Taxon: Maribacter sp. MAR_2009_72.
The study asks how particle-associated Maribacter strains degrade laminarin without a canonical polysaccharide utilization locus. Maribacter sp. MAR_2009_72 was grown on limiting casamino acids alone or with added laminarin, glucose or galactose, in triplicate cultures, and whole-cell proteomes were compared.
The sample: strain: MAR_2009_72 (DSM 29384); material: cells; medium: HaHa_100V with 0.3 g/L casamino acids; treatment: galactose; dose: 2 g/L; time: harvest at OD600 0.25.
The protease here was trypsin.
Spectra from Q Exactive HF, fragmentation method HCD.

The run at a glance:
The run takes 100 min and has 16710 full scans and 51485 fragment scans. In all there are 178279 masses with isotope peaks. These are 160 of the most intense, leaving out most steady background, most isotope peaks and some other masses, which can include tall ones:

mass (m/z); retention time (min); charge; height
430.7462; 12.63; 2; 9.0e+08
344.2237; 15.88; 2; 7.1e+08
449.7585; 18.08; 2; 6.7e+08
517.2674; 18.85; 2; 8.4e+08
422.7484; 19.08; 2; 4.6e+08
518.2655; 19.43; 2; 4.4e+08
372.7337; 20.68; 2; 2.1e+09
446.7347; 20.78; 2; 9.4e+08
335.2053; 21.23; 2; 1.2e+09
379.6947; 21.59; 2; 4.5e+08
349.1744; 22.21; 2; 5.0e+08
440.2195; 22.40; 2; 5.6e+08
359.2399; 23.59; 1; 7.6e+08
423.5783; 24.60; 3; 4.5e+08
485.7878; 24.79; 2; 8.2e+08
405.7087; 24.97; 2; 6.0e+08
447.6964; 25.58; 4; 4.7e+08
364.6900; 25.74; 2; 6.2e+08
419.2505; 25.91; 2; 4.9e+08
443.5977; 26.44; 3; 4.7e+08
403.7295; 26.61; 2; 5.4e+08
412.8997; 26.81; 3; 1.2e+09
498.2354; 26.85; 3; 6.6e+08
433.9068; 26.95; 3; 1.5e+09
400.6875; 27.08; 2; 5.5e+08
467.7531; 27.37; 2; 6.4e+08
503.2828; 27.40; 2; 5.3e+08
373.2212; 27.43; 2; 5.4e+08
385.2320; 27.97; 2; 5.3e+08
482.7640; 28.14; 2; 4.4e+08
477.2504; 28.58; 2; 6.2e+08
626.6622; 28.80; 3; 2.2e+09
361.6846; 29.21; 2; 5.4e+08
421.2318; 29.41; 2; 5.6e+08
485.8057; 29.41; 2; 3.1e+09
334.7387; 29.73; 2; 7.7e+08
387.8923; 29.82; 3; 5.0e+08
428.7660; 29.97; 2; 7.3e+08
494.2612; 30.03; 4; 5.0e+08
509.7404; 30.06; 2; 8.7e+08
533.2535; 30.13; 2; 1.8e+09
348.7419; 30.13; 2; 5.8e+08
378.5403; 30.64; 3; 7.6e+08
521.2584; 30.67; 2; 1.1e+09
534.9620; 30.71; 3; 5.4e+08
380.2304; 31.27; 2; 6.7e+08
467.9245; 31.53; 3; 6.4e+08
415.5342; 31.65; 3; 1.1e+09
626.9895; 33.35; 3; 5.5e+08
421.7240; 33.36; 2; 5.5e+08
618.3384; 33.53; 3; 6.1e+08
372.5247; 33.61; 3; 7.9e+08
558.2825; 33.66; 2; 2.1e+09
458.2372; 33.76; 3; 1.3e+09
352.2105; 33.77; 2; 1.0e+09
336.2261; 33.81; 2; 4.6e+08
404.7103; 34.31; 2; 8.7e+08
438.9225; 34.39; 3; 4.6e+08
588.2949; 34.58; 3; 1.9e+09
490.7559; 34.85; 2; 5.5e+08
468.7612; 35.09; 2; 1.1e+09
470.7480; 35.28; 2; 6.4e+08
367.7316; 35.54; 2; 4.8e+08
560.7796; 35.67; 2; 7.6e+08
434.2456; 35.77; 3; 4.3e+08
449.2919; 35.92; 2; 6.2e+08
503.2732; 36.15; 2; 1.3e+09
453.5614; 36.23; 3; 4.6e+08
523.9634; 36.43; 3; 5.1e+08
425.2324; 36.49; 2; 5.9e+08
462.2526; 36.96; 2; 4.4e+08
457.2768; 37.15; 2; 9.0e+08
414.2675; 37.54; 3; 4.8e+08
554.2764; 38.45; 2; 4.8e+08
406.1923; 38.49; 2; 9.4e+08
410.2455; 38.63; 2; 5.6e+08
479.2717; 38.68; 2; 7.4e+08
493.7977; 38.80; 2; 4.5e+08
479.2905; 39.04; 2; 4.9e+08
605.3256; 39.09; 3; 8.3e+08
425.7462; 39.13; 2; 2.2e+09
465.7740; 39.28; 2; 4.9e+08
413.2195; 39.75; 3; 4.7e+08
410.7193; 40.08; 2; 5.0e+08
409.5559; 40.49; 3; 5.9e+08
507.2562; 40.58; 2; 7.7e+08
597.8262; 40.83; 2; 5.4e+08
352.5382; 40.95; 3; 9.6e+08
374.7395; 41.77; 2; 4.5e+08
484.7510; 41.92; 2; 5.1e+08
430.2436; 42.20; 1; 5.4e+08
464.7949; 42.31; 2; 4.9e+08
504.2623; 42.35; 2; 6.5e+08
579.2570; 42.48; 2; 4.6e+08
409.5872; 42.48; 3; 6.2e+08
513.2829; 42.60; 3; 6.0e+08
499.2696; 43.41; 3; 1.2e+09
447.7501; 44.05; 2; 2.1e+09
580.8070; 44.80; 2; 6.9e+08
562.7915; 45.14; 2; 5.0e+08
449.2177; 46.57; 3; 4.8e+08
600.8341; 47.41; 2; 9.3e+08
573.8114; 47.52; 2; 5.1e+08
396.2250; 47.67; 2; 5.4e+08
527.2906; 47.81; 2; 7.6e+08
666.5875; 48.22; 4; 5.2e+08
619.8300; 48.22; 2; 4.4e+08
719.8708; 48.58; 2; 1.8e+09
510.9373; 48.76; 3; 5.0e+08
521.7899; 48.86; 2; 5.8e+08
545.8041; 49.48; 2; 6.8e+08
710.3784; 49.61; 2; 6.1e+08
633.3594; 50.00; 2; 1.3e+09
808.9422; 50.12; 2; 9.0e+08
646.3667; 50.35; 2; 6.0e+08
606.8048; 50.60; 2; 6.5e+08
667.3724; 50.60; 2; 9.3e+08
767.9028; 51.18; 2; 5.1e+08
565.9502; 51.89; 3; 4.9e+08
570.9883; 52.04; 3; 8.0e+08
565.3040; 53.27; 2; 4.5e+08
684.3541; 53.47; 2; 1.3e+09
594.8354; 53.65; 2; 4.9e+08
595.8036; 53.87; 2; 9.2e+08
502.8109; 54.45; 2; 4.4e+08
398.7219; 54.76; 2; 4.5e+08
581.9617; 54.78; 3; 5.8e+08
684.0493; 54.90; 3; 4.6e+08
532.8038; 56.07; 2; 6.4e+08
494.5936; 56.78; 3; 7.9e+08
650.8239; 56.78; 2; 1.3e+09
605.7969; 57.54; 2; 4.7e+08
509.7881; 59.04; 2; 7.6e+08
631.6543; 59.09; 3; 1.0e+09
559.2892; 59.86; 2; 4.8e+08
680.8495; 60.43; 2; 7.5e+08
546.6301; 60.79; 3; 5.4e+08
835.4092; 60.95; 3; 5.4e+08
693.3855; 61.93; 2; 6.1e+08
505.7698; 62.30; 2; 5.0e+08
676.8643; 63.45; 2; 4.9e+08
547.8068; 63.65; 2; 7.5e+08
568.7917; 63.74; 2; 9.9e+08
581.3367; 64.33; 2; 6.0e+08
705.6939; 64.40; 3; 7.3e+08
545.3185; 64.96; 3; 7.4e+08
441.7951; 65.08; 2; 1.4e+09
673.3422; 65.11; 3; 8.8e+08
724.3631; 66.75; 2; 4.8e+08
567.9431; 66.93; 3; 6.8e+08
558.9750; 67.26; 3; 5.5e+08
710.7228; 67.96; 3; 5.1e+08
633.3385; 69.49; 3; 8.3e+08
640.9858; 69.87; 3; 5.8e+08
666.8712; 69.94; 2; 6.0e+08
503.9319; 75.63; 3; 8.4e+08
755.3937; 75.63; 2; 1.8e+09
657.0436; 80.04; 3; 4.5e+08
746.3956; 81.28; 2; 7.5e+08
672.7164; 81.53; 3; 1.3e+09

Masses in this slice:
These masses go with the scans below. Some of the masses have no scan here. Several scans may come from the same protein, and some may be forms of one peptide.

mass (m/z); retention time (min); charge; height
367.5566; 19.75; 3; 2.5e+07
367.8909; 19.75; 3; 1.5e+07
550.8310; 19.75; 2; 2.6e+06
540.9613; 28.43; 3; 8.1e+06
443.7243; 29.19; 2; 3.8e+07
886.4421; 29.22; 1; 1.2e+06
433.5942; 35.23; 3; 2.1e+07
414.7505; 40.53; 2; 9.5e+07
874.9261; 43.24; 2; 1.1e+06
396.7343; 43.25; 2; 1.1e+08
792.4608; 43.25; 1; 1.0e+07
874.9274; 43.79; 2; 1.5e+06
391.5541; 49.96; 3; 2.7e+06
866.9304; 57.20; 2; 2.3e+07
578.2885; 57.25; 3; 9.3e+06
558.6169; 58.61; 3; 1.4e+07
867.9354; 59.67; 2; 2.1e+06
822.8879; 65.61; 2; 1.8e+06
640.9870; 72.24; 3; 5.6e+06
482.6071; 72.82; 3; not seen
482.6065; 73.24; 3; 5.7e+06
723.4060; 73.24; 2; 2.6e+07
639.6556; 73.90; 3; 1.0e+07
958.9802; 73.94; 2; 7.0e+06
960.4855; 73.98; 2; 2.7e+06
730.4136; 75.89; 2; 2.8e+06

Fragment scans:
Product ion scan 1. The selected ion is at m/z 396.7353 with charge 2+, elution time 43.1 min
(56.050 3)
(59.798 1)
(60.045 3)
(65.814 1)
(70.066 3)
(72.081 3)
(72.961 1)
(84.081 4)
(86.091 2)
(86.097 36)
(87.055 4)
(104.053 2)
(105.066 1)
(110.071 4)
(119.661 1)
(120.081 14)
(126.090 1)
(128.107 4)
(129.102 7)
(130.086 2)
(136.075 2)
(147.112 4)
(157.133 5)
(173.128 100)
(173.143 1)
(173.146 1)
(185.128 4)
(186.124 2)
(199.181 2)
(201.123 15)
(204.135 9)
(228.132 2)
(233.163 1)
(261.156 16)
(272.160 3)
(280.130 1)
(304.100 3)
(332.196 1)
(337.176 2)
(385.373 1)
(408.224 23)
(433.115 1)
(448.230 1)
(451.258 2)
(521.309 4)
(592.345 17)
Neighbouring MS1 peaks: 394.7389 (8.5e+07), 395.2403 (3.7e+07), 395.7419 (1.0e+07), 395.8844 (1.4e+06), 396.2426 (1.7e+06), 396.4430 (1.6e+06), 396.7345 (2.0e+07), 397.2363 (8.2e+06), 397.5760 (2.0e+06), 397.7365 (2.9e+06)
Interpretation: SIAIFGGK
Estimated confidence: confident
Peaks accounted for:
a1 60.045
immonium K-NH3 84.081
immonium L/I 86.097
immonium F 120.081
y1-H2O 129.102
y1-NH3 130.086
y1 147.112
int(IA-CO) 157.133
a2 173.128
int(IA) 185.128
y2-H2O 186.124
b2 201.123
y2 204.135
y3 261.156
b3 272.160
int(AIF) 332.196
y4 408.224
y5 521.309
y6 592.345

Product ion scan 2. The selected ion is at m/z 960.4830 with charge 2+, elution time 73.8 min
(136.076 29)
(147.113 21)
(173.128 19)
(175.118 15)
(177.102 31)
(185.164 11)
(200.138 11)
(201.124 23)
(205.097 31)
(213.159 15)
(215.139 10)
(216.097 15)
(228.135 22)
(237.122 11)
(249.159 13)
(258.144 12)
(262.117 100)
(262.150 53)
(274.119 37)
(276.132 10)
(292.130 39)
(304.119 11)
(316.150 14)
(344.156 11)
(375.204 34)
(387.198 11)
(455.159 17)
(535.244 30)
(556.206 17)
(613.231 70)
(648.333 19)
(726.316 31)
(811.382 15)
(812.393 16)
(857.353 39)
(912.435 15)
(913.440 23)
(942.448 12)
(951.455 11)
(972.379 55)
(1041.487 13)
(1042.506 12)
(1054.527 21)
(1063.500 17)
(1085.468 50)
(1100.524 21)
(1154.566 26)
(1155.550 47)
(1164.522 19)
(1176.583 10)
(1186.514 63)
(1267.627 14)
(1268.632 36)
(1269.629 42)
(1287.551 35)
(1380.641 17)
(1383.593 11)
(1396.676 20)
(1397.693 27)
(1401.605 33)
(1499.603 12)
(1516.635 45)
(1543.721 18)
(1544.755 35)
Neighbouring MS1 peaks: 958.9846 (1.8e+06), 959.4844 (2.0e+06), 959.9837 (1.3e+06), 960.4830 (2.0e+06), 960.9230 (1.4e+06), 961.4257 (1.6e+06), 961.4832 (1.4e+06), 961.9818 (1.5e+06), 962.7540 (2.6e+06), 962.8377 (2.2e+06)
Interpretation: FNIFQLNQTYLGTDSR picked at isotope +3
Estimated confidence: tentative
Competing matches: FNIFQ(+0.98)LNQTYLGTDSR picked at isotope +2 - doubtful; FNIFQLNQ(+0.98)TYLGTDSR picked at isotope +2 - doubtful
The 1 Da shift has two readings: isotope or deamidation.
Fragments explained for the leading candidate:
immonium Y 136.076
y1 175.118
b2 262.117
y2 262.150
int(NQT) 344.156
b3 375.204
y5 535.244
y6 648.333
y7 811.382
y7 M+1 812.393
y8 912.435
y8 M+1 913.440
y10 1154.566
y11 1267.627
y11 M+1 1268.632
b10 1269.629

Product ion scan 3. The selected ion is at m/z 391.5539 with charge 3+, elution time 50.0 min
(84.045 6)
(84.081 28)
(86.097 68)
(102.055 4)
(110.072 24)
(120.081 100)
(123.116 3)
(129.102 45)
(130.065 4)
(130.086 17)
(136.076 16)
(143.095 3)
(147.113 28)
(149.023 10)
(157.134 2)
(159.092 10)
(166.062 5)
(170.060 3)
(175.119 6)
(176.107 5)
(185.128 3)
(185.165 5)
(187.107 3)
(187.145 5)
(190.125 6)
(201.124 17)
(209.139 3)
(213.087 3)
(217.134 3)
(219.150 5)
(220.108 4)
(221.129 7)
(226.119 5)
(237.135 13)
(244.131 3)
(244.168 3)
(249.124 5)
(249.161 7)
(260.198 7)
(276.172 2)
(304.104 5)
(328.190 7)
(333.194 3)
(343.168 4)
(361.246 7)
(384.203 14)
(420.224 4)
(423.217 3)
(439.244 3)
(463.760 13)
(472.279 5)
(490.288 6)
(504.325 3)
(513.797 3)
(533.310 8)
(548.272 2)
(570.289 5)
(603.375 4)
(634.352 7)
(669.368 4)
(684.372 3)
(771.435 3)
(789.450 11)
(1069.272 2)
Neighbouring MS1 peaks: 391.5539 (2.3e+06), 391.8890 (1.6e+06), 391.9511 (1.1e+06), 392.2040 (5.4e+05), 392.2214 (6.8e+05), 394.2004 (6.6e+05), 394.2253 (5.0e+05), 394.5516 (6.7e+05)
Interpretation: FVHWLETIK
Estimated confidence: confident
Peaks accounted for:
immonium E-H2O 84.045
immonium K-NH3 84.081
immonium L/I 86.097
immonium E 102.055
immonium H 110.072
immonium F 120.081
y1-H2O 129.102
y1-NH3 130.086
y1 147.113
immonium W 159.092
a2 219.150
y4-NH3^2 237.135
y2 260.198
y3 361.246
b3 384.203
int(VHW) 423.217
y7^2 463.760
y4-H2O 472.279
y4 490.288
b4 570.289
y5 603.375
y6-H2O 771.435
y6 789.450

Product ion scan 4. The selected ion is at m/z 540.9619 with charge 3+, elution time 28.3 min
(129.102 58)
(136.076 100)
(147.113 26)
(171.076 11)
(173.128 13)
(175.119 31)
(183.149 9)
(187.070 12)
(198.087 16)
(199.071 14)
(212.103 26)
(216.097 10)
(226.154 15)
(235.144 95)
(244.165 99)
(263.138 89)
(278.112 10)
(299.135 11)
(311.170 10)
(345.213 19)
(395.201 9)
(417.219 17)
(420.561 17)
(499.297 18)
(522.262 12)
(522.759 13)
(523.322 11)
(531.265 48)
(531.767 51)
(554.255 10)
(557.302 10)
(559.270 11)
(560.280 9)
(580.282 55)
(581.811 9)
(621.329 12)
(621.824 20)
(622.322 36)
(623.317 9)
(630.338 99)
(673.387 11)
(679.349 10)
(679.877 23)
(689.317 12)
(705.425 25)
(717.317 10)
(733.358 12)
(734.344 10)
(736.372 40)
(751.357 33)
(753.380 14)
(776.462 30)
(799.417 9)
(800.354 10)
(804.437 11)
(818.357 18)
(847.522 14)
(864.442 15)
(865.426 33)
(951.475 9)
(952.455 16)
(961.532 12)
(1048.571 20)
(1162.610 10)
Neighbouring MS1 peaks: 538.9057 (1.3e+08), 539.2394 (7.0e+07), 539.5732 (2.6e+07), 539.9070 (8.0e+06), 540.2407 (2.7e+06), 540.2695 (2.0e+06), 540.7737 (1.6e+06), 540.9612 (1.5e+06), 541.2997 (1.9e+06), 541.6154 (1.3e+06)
Interpretation: YVVPNSNAATTSIKR
Estimated confidence: confident
Peaks accounted for:
immonium Y 136.076
y1 175.119
a2 235.144
b2 263.138
int(PNS) 299.135
int(VPN) 311.170
y12^3 420.561
y11^2 581.811
y12-H2O^2 621.329
y12-NH3^2 621.824
y12^2 630.338
y13^2 679.877
y6 705.425
y7 776.462
y9 961.532
y10 1048.571
y11 1162.610

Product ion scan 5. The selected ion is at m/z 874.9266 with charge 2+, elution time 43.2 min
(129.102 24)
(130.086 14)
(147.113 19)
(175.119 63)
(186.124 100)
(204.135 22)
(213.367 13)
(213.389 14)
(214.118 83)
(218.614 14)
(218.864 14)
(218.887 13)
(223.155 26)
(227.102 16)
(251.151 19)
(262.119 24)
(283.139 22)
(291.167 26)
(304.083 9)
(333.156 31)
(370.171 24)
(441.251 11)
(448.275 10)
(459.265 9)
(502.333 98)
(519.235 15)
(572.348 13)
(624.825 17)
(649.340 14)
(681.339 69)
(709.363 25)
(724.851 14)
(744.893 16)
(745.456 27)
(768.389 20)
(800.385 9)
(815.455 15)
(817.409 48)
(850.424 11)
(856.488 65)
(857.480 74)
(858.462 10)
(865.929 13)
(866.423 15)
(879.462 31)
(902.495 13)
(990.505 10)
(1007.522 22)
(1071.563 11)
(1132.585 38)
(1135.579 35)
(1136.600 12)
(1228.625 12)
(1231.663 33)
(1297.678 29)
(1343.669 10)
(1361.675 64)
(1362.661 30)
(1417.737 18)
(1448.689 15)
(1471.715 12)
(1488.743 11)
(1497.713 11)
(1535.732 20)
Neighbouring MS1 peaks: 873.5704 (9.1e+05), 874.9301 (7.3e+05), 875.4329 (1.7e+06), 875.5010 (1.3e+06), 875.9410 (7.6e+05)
Interpretation: NVSSPEGAQGLM(+15.99)SALSGK
Estimated confidence: confident
Peaks accounted for:
y1-H2O 129.102
y1-NH3 130.086
y1 147.113
a2 186.124
y2 204.135
b2 214.118
b3-H2O 283.139
y3 291.167
b4-H2O 370.171
y14-CH4SO^2 649.340
y14^2 681.339
y7 709.363
y15^2 724.851
prec-H2O^2 865.929
prec-NH3^2 866.423
y9 879.462
y10-NH3 990.505
y10 1007.522
y12 1135.579
y14-CH4SO 1297.678
y14-H2O 1343.669
y14 1361.675
y15 1448.689
y16 1535.732

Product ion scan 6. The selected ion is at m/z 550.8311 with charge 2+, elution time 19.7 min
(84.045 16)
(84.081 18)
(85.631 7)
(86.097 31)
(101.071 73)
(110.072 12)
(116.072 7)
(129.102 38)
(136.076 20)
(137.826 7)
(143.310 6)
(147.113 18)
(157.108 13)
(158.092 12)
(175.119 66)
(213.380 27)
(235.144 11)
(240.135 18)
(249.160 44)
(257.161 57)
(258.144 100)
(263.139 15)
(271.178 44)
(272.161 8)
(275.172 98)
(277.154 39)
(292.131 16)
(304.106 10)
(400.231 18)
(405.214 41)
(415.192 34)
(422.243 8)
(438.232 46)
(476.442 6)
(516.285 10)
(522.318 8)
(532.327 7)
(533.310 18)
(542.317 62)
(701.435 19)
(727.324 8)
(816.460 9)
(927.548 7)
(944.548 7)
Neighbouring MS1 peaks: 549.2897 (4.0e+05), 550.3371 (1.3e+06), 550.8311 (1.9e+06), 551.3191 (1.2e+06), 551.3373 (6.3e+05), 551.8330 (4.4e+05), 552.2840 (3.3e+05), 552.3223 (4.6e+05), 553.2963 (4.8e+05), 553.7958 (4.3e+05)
Interpretation: RKDVSNILR
Estimated confidence: fairly confident
Peaks accounted for:
immonium K-NH3 84.081
immonium L/I 86.097
y1-H2O 157.108
y1-NH3 158.092
y1 175.119
y2-NH3 271.178
b3 400.231
prec-NH3^2 542.317
y6 701.435
y7 816.460
y8 944.548

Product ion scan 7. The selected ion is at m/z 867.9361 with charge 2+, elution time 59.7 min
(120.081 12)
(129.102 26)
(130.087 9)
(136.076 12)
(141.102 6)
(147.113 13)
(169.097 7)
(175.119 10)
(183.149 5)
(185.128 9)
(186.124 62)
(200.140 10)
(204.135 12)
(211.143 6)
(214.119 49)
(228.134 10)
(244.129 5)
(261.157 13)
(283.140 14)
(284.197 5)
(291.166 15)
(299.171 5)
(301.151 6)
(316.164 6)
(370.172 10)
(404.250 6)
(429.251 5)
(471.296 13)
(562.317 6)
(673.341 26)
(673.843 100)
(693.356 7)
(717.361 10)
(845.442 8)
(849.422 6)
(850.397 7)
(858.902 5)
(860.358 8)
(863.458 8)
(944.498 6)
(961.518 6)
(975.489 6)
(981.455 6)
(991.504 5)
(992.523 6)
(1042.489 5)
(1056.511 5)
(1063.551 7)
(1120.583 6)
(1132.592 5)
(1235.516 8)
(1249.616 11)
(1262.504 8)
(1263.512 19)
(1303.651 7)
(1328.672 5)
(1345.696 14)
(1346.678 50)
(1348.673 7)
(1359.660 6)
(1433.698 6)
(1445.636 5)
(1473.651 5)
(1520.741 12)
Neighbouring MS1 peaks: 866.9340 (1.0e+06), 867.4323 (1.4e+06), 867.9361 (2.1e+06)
Interpretation: NVSSPEGAQ(+0.98)GLMSALSGK picked at isotope +1
Estimated confidence: fairly confident
Peaks accounted for:
y1-H2O 129.102
y1-NH3 130.087
y1 147.113
int(AL) 185.128
a2 186.124
y2 204.135
b2 214.119
b3-H2O 283.140
y3 291.166
b3 301.151
b4-H2O 370.172
y4 404.250
y6 562.317
y14^2 673.843
y7 693.356
y15^2 717.361
y9-H2O 845.442
prec-NH3^2 858.902
y9 863.458
y10-NH3 975.489
y10 992.523
y11 1063.551
y12 1120.583
y13 1249.616
y14-H2O 1328.672
y14 1346.678
y15 1433.698
y16 1520.741

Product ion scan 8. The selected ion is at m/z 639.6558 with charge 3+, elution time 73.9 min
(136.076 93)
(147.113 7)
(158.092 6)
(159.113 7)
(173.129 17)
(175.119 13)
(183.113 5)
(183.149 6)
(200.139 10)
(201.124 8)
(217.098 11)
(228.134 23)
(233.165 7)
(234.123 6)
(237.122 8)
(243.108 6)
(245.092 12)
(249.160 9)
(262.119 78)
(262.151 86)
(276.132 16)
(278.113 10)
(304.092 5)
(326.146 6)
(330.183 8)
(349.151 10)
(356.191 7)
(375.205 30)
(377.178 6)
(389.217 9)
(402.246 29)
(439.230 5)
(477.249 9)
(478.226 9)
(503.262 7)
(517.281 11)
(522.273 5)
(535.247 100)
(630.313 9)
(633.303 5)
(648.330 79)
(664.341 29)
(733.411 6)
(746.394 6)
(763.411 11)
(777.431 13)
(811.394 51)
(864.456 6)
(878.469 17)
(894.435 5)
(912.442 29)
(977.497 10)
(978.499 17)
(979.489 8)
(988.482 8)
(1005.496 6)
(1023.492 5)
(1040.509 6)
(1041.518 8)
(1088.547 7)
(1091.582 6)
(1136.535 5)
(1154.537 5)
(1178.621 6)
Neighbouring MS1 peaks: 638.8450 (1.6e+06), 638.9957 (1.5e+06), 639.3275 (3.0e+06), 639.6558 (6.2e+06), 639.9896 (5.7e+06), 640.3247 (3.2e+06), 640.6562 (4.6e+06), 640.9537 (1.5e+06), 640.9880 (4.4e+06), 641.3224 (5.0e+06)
Interpretation: FNIFQLNQTYLGTDSR
Estimated confidence: confident
Peaks accounted for:
immonium Y 136.076
y1-NH3 158.092
y1 175.119
int(NI-CO) 200.139
int(NI) 228.134
a2 234.123
int(NQ) 243.108
b2-NH3 245.092
b2 262.119
y2 262.151
int(FQ) 276.132
int(QLN) 356.191
b3 375.205
y3 377.178
int(IFQ) 389.217
y4 478.226
int(NIFQ) 503.262
b4 522.273
y5 535.247
b5-NH3 633.303
y6 648.330
b6-NH3 746.394
b6 763.411
y7 811.394
y8-H2O 894.435
y8 912.442
b8-NH3 988.482
y9 1040.509
b9-H2O 1088.547
y10-H2O 1136.535
y10 1154.537

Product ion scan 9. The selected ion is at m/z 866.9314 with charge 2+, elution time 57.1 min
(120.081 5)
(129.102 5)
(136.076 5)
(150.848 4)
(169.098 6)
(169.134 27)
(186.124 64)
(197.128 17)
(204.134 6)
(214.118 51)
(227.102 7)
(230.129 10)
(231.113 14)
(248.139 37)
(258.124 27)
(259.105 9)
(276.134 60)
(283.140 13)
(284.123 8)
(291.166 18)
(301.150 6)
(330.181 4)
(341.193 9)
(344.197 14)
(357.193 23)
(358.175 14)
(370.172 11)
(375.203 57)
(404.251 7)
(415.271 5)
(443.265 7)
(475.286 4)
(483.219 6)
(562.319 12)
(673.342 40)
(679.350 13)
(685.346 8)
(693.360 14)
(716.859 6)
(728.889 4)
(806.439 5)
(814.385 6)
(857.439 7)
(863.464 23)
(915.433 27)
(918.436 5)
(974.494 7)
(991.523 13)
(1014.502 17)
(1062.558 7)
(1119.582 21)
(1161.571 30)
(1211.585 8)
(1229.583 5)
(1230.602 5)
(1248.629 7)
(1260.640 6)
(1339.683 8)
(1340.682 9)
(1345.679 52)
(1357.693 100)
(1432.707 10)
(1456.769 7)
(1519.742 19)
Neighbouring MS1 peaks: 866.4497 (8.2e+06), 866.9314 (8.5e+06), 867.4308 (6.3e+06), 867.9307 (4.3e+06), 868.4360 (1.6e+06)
Compared with scan 5, this peptide measures about 15.99 Da lighter. Recurring here: scan 5's b2, y2 and y3. Moved by the same mass: that scan's y7 to 693.360, y9 to 863.464, y10 to 991.523, y12 to 1119.582, y14 to 1345.679.
Interpretation: NVSSPEGAQGLMSALSGK
Estimated confidence: confident
Peaks accounted for:
y1-H2O 129.102
a2 186.124
y2 204.134
b2 214.118
int(PE) 227.102
b3-H2O 283.140
b3-NH3 284.123
y3 291.166
b3 301.150
b4-H2O 370.172
y4 404.251
y5 475.286
int(PEGAQ) 483.219
y6 562.319
y14^2 673.342
y7 693.360
y15^2 716.859
y8 806.439
y9 863.464
y10-NH3 974.494
y10 991.523
y11 1062.558
y12 1119.582
y13 1248.629
y14 1345.679
y15 1432.707
y16 1519.742

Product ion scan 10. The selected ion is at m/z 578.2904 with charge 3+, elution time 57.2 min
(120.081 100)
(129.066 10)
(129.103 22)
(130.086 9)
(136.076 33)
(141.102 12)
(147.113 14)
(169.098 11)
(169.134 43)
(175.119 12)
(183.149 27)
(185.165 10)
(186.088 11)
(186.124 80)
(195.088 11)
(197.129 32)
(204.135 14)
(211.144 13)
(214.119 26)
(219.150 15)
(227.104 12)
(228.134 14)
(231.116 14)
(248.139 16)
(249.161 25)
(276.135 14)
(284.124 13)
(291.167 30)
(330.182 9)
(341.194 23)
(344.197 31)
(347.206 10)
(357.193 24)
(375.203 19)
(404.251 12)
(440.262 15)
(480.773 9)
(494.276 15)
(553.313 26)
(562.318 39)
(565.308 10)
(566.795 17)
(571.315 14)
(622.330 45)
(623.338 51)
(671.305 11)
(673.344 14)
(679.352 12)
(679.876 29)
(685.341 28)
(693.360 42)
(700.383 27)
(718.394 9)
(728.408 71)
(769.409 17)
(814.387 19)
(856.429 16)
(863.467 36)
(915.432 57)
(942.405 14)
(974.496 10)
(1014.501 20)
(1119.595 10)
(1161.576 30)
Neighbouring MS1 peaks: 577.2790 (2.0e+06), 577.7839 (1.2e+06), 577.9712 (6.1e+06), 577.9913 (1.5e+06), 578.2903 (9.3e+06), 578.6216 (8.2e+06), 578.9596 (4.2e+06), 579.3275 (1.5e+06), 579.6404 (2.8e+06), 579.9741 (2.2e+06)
The same neutral mass as scan 9, in a different charge state and at about the same time. Shared peaks include scan 9's y2, y3, y4, y6, y7, y9, y12 and y14^2.
Interpretation: NVSSPEGAQGLMSALSGK
Estimated confidence: confident
Peaks accounted for:
y1-H2O 129.103
y1-NH3 130.086
y1 147.113
a2 186.124
y2 204.135
b2 214.119
b3-NH3 284.124
y3 291.167
y4 404.251
y6 562.318
b7 671.305
y14^2 673.344
y7 693.360
y9 863.467
y10-NH3 974.496
y12 1119.595
Likely co-fragmented peptide: QFVPVFVTENMVGHK (3+), giving b2 276.135, y3 341.194, b3 375.203, y4 440.262, b6 718.394, y7 814.387, y8 915.432, y9 1014.501, y10 1161.576

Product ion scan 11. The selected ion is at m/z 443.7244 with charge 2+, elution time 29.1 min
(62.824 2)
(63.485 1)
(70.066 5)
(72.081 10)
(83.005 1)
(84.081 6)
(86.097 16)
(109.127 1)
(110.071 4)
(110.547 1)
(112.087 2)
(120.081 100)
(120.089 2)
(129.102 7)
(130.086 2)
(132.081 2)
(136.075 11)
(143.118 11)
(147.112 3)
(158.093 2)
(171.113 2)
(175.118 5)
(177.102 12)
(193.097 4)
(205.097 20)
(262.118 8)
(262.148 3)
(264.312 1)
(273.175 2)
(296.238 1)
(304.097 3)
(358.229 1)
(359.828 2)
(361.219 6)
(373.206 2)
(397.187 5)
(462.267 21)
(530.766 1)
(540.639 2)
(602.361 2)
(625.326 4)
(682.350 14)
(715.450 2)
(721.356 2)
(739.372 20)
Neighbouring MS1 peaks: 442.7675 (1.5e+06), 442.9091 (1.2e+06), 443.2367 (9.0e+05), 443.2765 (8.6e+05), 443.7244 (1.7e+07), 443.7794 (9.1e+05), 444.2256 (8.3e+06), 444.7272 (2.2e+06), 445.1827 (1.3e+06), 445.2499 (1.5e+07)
Interpretation: FGGYTVSR
Estimated confidence: confident
Peaks accounted for:
immonium V 72.081
immonium R-NH3 112.087
immonium F 120.081
immonium Y 136.075
y1-NH3 158.093
y1 175.118
a2 177.102
b2 205.097
b3 262.118
y2 262.148
y3 361.219
y4 462.267
y5 625.326
y6 682.350
y7-H2O 721.356
y7 739.372

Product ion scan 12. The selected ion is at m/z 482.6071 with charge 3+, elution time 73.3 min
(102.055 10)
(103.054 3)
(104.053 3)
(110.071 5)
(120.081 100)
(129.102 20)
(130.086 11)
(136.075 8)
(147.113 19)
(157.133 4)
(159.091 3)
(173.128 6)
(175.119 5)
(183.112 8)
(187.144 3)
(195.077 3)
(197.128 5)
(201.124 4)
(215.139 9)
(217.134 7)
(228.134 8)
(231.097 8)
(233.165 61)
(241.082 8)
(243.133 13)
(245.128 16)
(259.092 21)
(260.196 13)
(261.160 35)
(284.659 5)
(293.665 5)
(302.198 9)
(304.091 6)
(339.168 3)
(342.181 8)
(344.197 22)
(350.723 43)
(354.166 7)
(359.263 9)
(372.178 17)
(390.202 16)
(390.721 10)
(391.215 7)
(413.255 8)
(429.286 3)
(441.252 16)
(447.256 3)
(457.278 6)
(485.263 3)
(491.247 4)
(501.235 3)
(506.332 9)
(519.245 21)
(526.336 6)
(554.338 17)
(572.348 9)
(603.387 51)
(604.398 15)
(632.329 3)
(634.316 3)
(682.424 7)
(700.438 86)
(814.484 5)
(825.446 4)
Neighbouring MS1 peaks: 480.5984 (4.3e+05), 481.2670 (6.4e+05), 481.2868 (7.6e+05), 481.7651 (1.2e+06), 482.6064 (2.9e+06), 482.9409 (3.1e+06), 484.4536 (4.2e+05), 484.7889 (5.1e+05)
Interpretation: FLEELNPPFVLK
Estimated confidence: confident
Peaks accounted for:
immonium E 102.055
immonium F 120.081
y1-H2O 129.102
y1-NH3 130.086
y1 147.113
int(LE-CO) 215.139
int(PF-CO) 217.134
int(LN) 228.134
int(EE-CO) 231.097
a2 233.165
int(EE-H2O) 241.082
int(LE) 243.133
int(PF) 245.128
int(EE) 259.092
y2 260.196
b2 261.160
y5^2 302.198
int(PPF) 342.181
int(PFV) 344.197
y6^2 350.723
int(LEE-H2O) 354.166
y3 359.263
int(LEE) 372.178
b3 390.202
int(PPFV) 441.252
int(PFVL) 457.278
int(LEEL) 485.263
a4 491.247
b4-H2O 501.235
y4 506.332
b4 519.245
y5 603.387
b5 632.329
y6 700.438
y7 814.484

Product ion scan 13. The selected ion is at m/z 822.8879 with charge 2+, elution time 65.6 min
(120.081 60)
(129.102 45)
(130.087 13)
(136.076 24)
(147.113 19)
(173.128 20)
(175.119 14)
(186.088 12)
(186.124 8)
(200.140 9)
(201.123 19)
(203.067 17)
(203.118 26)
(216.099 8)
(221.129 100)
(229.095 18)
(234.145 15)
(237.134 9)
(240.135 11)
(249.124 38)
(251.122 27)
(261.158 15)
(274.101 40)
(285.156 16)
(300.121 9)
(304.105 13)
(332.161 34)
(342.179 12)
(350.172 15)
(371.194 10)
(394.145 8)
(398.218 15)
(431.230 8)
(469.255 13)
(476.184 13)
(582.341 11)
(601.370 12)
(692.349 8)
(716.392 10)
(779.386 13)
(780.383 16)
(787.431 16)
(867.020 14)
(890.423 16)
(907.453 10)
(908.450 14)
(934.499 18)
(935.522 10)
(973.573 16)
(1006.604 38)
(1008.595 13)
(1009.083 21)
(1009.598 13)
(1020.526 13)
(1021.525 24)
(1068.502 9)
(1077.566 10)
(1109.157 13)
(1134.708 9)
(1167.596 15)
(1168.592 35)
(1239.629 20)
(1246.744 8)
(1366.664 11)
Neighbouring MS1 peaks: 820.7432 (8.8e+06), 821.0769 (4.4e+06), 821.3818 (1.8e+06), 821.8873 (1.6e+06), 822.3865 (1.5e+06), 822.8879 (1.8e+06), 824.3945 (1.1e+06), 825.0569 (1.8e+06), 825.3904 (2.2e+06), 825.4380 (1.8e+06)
Interpretation: SDAMAFIQSTVEESK picked at isotope +2
Estimated confidence: confident
Peaks accounted for:
immonium F 120.081
y1-H2O 129.102
y1-NH3 130.087
y1 147.113
b2 203.067
y2 234.145
b3 274.101
b5 476.184
y6 692.349
y7 779.386
y7 M+1 780.383
y8-NH3 890.423
y8 907.453
y8 M+1 908.450
y9 1020.526
y9 M+1 1021.525
y10 1167.596
y10 M+1 1168.592

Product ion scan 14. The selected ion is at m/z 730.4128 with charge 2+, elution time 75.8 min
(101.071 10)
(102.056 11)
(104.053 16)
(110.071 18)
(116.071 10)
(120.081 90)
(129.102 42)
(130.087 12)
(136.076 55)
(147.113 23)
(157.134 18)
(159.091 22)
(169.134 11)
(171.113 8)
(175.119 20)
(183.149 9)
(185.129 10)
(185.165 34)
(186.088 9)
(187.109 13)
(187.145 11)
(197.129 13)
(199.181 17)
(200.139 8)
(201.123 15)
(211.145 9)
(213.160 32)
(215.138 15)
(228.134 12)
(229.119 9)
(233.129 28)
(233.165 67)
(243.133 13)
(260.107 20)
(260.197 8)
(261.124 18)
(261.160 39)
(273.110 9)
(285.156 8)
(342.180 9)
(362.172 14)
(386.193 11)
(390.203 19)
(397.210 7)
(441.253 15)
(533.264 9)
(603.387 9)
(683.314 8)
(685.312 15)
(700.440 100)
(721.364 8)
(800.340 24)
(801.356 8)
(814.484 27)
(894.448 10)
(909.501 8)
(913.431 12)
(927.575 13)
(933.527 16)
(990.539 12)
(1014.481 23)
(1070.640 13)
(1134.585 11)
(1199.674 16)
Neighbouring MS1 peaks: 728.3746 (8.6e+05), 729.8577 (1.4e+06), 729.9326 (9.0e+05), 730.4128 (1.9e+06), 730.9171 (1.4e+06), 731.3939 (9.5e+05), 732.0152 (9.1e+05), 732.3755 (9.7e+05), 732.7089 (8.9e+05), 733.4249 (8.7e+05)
Relative to scan 12, the neutral mass is about 14.01 Da heavier. The peaks in common include that scan's b2, b3, y1, y2, y5, y6 and y7. Moved by the same mass: that scan's b4 to 533.264.
Interpretation: FLEE(+14.02)LNPPFVLK
Estimated confidence: fairly confident
Peaks accounted for:
immonium E 102.056
immonium F 120.081
y1-H2O 129.102
y1-NH3 130.087
y1 147.113
a2 233.165
y2 260.197
b2 261.160
int(PPF) 342.180
int(LEE(+14.02)) 386.193
b3 390.203
int(PPFV) 441.253
b4 533.264
y5 603.387
y6 700.440
y7 814.484
y8 927.575
y10 1199.674

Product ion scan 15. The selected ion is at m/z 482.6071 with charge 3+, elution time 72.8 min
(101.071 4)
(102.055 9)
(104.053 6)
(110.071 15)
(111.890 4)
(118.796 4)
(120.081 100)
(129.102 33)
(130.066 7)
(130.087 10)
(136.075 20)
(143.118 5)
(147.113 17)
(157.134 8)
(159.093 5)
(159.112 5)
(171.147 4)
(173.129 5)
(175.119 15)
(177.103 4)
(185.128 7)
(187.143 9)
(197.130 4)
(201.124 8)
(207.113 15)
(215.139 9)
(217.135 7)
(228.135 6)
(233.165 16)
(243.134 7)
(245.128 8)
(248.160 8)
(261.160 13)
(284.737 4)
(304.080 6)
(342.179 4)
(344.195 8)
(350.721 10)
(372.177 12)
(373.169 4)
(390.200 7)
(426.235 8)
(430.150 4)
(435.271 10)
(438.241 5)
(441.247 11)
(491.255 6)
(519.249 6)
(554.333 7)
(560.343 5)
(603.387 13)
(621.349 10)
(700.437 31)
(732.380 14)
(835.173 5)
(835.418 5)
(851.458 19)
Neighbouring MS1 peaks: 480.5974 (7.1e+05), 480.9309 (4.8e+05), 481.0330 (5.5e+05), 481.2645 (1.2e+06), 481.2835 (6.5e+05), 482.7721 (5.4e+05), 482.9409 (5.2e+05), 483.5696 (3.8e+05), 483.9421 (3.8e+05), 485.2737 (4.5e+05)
The same precursor as scan 12. Recurring here: scan 12's b2, b3, b4, y1, y5, y6 and y6^2.
Interpretation: FLEELNPPFVLK
Estimated confidence: confident
Peaks accounted for:
immonium E 102.055
immonium F 120.081
y1-H2O 129.102
y1-NH3 130.087
y1 147.113
a2 233.165
b2 261.160
int(PPF) 342.179
int(PFV) 344.195
y6^2 350.721
int(LEE) 372.177
b3 390.200
int(PPFV) 441.247
b4 519.249
int(PPFVL) 554.333
y5 603.387
y6 700.437

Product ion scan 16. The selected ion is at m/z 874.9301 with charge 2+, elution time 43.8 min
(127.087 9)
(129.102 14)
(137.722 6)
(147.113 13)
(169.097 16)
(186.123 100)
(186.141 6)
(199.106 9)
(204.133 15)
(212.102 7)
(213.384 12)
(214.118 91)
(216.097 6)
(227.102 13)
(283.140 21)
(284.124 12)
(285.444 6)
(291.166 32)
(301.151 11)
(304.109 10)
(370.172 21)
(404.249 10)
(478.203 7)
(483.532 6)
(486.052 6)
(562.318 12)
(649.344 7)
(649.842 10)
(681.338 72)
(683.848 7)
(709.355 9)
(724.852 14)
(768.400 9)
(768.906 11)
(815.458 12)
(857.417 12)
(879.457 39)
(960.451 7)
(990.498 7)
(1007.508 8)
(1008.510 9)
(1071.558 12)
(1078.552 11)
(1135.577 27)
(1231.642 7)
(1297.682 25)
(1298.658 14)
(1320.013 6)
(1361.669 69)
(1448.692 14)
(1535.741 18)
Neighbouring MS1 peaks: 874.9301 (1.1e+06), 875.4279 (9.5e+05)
The same precursor as scan 5. Recurring here: scan 5's y9, y10, y12, y14, y14^2, y15, y15^2 and y16.
Interpretation: NVSSPEGAQGLM(+15.99)SALSGK
Estimated confidence: confident
Peaks accounted for:
y1-H2O 129.102
y1 147.113
a2 186.123
int(PE-CO) 199.106
y2 204.133
b2 214.118
int(PE) 227.102
b3-H2O 283.140
b3-NH3 284.124
y3 291.166
b3 301.151
b4-H2O 370.172
y4 404.249
y6 562.318
y14-CH4SO^2 649.344
y14-CH4SO^2 M+1 649.842
y14^2 681.338
y7 709.355
y15^2 724.852
y9-CH4SO 815.458
y9 879.457
y10-NH3 990.498
y10 1007.508
y10 M+1 1008.510
y11 1078.552
y12 1135.577
y14 1361.669
y15 1448.692
y16 1535.741

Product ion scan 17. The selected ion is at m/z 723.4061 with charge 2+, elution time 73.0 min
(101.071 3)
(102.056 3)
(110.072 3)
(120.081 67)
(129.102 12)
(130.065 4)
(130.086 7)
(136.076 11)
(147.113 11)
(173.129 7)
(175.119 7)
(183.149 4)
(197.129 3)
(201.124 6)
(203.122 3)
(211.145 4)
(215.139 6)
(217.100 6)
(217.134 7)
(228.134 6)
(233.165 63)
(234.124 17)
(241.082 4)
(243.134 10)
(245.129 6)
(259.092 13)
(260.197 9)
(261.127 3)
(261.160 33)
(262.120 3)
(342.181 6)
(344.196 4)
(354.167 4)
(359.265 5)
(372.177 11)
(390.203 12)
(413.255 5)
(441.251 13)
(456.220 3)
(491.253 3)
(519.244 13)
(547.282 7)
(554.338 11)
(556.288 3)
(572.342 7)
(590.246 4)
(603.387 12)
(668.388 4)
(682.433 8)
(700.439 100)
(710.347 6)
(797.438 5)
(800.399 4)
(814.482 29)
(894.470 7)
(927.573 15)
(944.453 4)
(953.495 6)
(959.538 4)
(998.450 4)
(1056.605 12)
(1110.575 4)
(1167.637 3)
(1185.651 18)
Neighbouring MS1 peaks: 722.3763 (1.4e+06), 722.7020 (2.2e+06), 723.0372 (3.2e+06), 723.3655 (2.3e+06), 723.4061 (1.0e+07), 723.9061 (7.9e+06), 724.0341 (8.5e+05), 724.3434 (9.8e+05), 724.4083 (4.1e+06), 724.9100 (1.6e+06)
Same neutral mass as scan 12, at another charge and at about the same time. Shared peaks include scan 12's b3, b4, y1, y2, y3, y5, y6 and y7.
Interpretation: FLEELNPPFVLK
Estimated confidence: confident
Peaks accounted for:
immonium E 102.056
immonium F 120.081
y1-H2O 129.102
y1-NH3 130.086
y1 147.113
int(LE-CO) 215.139
int(PF-CO) 217.134
int(LN) 228.134
a2 233.165
int(EE-H2O) 241.082
int(LE) 243.134
int(PF) 245.129
int(EE) 259.092
y2 260.197
b2 261.160
int(PPF) 342.181
int(PFV) 344.196
int(LEE-H2O) 354.167
y3 359.265
int(LEE) 372.177
b3 390.203
int(PPFV) 441.251
a4 491.253
b4 519.244
int(PPFVL) 554.338
y5 603.387
y6 700.439
y7 814.482
y8 927.573
y9 1056.605
y10-H2O 1167.637
y10 1185.651

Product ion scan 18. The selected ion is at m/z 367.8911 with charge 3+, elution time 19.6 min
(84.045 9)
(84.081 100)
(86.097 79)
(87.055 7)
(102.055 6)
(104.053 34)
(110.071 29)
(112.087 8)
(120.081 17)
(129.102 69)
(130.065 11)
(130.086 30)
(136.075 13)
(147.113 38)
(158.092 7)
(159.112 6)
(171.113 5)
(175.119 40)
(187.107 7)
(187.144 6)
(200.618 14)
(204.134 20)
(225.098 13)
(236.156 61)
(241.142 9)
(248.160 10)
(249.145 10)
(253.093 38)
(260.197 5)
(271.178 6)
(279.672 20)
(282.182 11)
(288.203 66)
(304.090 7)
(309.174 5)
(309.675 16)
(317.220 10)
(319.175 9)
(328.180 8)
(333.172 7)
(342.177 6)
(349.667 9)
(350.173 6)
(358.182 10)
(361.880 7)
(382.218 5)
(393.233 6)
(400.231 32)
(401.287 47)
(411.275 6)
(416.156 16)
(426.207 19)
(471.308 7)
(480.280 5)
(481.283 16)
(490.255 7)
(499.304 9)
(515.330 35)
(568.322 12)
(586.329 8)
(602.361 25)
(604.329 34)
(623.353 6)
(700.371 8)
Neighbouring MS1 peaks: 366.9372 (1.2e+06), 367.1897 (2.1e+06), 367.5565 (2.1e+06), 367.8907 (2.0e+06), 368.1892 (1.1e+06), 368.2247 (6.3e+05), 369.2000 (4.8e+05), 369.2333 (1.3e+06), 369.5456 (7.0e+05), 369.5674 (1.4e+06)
Interpretation: RKDVSNILR picked at isotope +1
Estimated confidence: confident
Peaks accounted for:
immonium K-NH3 84.081
immonium L/I 86.097
immonium N 87.055
immonium R-NH3 112.087
y1-NH3 158.092
y1 175.119
b3^2 200.618
y2-NH3 271.178
y2 288.203
b6-NH3^2 342.177
prec-NH3^3 361.880
b3-H2O 382.218
b3 400.231
y3 401.287
b4-H2O 481.283
b4 499.304
y4 515.330
b5-H2O 568.322
b5 586.329
y5 602.361
b6 700.371

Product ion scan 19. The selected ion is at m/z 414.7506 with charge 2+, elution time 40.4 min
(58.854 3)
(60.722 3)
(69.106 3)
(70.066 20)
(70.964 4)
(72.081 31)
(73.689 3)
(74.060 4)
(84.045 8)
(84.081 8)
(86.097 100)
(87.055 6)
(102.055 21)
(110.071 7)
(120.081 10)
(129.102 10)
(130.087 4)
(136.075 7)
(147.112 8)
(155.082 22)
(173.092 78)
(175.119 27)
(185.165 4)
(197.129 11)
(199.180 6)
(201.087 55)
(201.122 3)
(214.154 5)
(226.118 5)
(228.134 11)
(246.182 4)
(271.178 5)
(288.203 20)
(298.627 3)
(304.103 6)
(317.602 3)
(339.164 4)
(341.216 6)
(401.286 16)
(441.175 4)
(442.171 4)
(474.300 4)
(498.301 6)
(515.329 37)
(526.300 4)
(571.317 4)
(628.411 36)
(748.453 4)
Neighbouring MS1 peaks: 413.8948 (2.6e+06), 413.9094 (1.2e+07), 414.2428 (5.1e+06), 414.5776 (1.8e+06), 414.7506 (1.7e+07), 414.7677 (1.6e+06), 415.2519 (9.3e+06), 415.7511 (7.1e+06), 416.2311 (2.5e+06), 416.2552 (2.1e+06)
Interpretation: AELNILR
Estimated confidence: leaning
Competing matches: AEINILR - doubtful
The sequence fits with Ile and with Leu.
Fragments explained for the leading candidate:
immonium E-H2O 84.045
immonium L/I 86.097
immonium N 87.055
immonium E 102.055
a2 173.092
y1 175.119
b2 201.087
int(LN) 228.134
y2-NH3 271.178
y2 288.203
int(LNI) 341.216
y3 401.286
y4-NH3 498.301
y4 515.329
y5 628.411

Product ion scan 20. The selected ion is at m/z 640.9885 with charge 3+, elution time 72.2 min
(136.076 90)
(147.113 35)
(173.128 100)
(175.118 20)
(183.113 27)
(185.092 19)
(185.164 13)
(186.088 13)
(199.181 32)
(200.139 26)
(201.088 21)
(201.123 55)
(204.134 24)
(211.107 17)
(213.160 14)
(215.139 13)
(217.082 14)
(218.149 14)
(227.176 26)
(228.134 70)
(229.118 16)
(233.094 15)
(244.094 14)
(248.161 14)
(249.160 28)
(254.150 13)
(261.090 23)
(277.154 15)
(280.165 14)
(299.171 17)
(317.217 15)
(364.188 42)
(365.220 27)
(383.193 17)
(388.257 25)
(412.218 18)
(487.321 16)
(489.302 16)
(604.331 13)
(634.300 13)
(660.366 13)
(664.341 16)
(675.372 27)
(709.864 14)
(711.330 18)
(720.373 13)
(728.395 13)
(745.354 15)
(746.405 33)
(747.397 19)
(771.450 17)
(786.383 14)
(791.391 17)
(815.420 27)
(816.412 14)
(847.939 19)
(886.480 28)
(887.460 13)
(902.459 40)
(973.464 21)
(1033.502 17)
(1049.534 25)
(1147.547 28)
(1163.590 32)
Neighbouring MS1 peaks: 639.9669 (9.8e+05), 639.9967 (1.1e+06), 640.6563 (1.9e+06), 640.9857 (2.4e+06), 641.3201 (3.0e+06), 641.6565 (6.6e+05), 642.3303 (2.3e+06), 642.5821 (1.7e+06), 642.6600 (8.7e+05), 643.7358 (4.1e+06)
Interpretation: unidentified

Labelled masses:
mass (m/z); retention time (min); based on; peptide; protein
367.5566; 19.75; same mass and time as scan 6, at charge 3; RKDVSNILR; -
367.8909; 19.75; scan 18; RKDVSNILR picked at isotope +1; -
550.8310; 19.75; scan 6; RKDVSNILR; -
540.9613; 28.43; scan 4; YVVPNSNAATTSIKR; -
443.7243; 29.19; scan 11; FGGYTVSR; Family 65 glycosyl hydrolase (A0A223V6Y0)
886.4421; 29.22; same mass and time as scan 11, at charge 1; FGGYTVSR; Family 65 glycosyl hydrolase (A0A223V6Y0)
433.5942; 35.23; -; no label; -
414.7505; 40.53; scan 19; AELNILR (I or L uncertain); -
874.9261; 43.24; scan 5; NVSSPEGAQGLM(+15.99)SALSGK; -
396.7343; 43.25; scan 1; SIAIFGGK; -
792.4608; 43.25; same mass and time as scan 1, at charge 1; SIAIFGGK; -
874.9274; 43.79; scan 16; NVSSPEGAQGLM(+15.99)SALSGK; -
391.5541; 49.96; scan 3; FVHWLETIK; -
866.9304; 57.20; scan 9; NVSSPEGAQGLMSALSGK; -
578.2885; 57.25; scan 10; NVSSPEGAQGLMSALSGK; -
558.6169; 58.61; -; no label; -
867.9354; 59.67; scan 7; NVSSPEGAQ(+0.98)GLMSALSGK picked at isotope +1; -
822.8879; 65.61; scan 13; SDAMAFIQSTVEESK picked at isotope +2; -
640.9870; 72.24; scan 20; no label; -
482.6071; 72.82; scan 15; FLEELNPPFVLK; -
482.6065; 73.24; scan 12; FLEELNPPFVLK; -
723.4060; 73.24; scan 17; FLEELNPPFVLK; -
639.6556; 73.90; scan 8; FNIFQLNQTYLGTDSR; Family 65 glycosyl hydrolase (A0A223V6Y0)
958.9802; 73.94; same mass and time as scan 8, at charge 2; FNIFQLNQTYLGTDSR; Family 65 glycosyl hydrolase (A0A223V6Y0)
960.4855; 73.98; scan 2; FNIFQLNQTYLGTDSR picked at isotope +3 (uncertain); Family 65 glycosyl hydrolase (A0A223V6Y0)
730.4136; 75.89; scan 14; FLEE(+14.02)LNPPFVLK; -

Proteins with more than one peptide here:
- Scans 2, 8 and 11: 2 peptides of Family 65 glycosyl hydrolase (CJ263_10410, A0A223V6Y0, Maribacter cobaltidurans). These scans cover residues 260-267 and 324-339 of its 767 residues.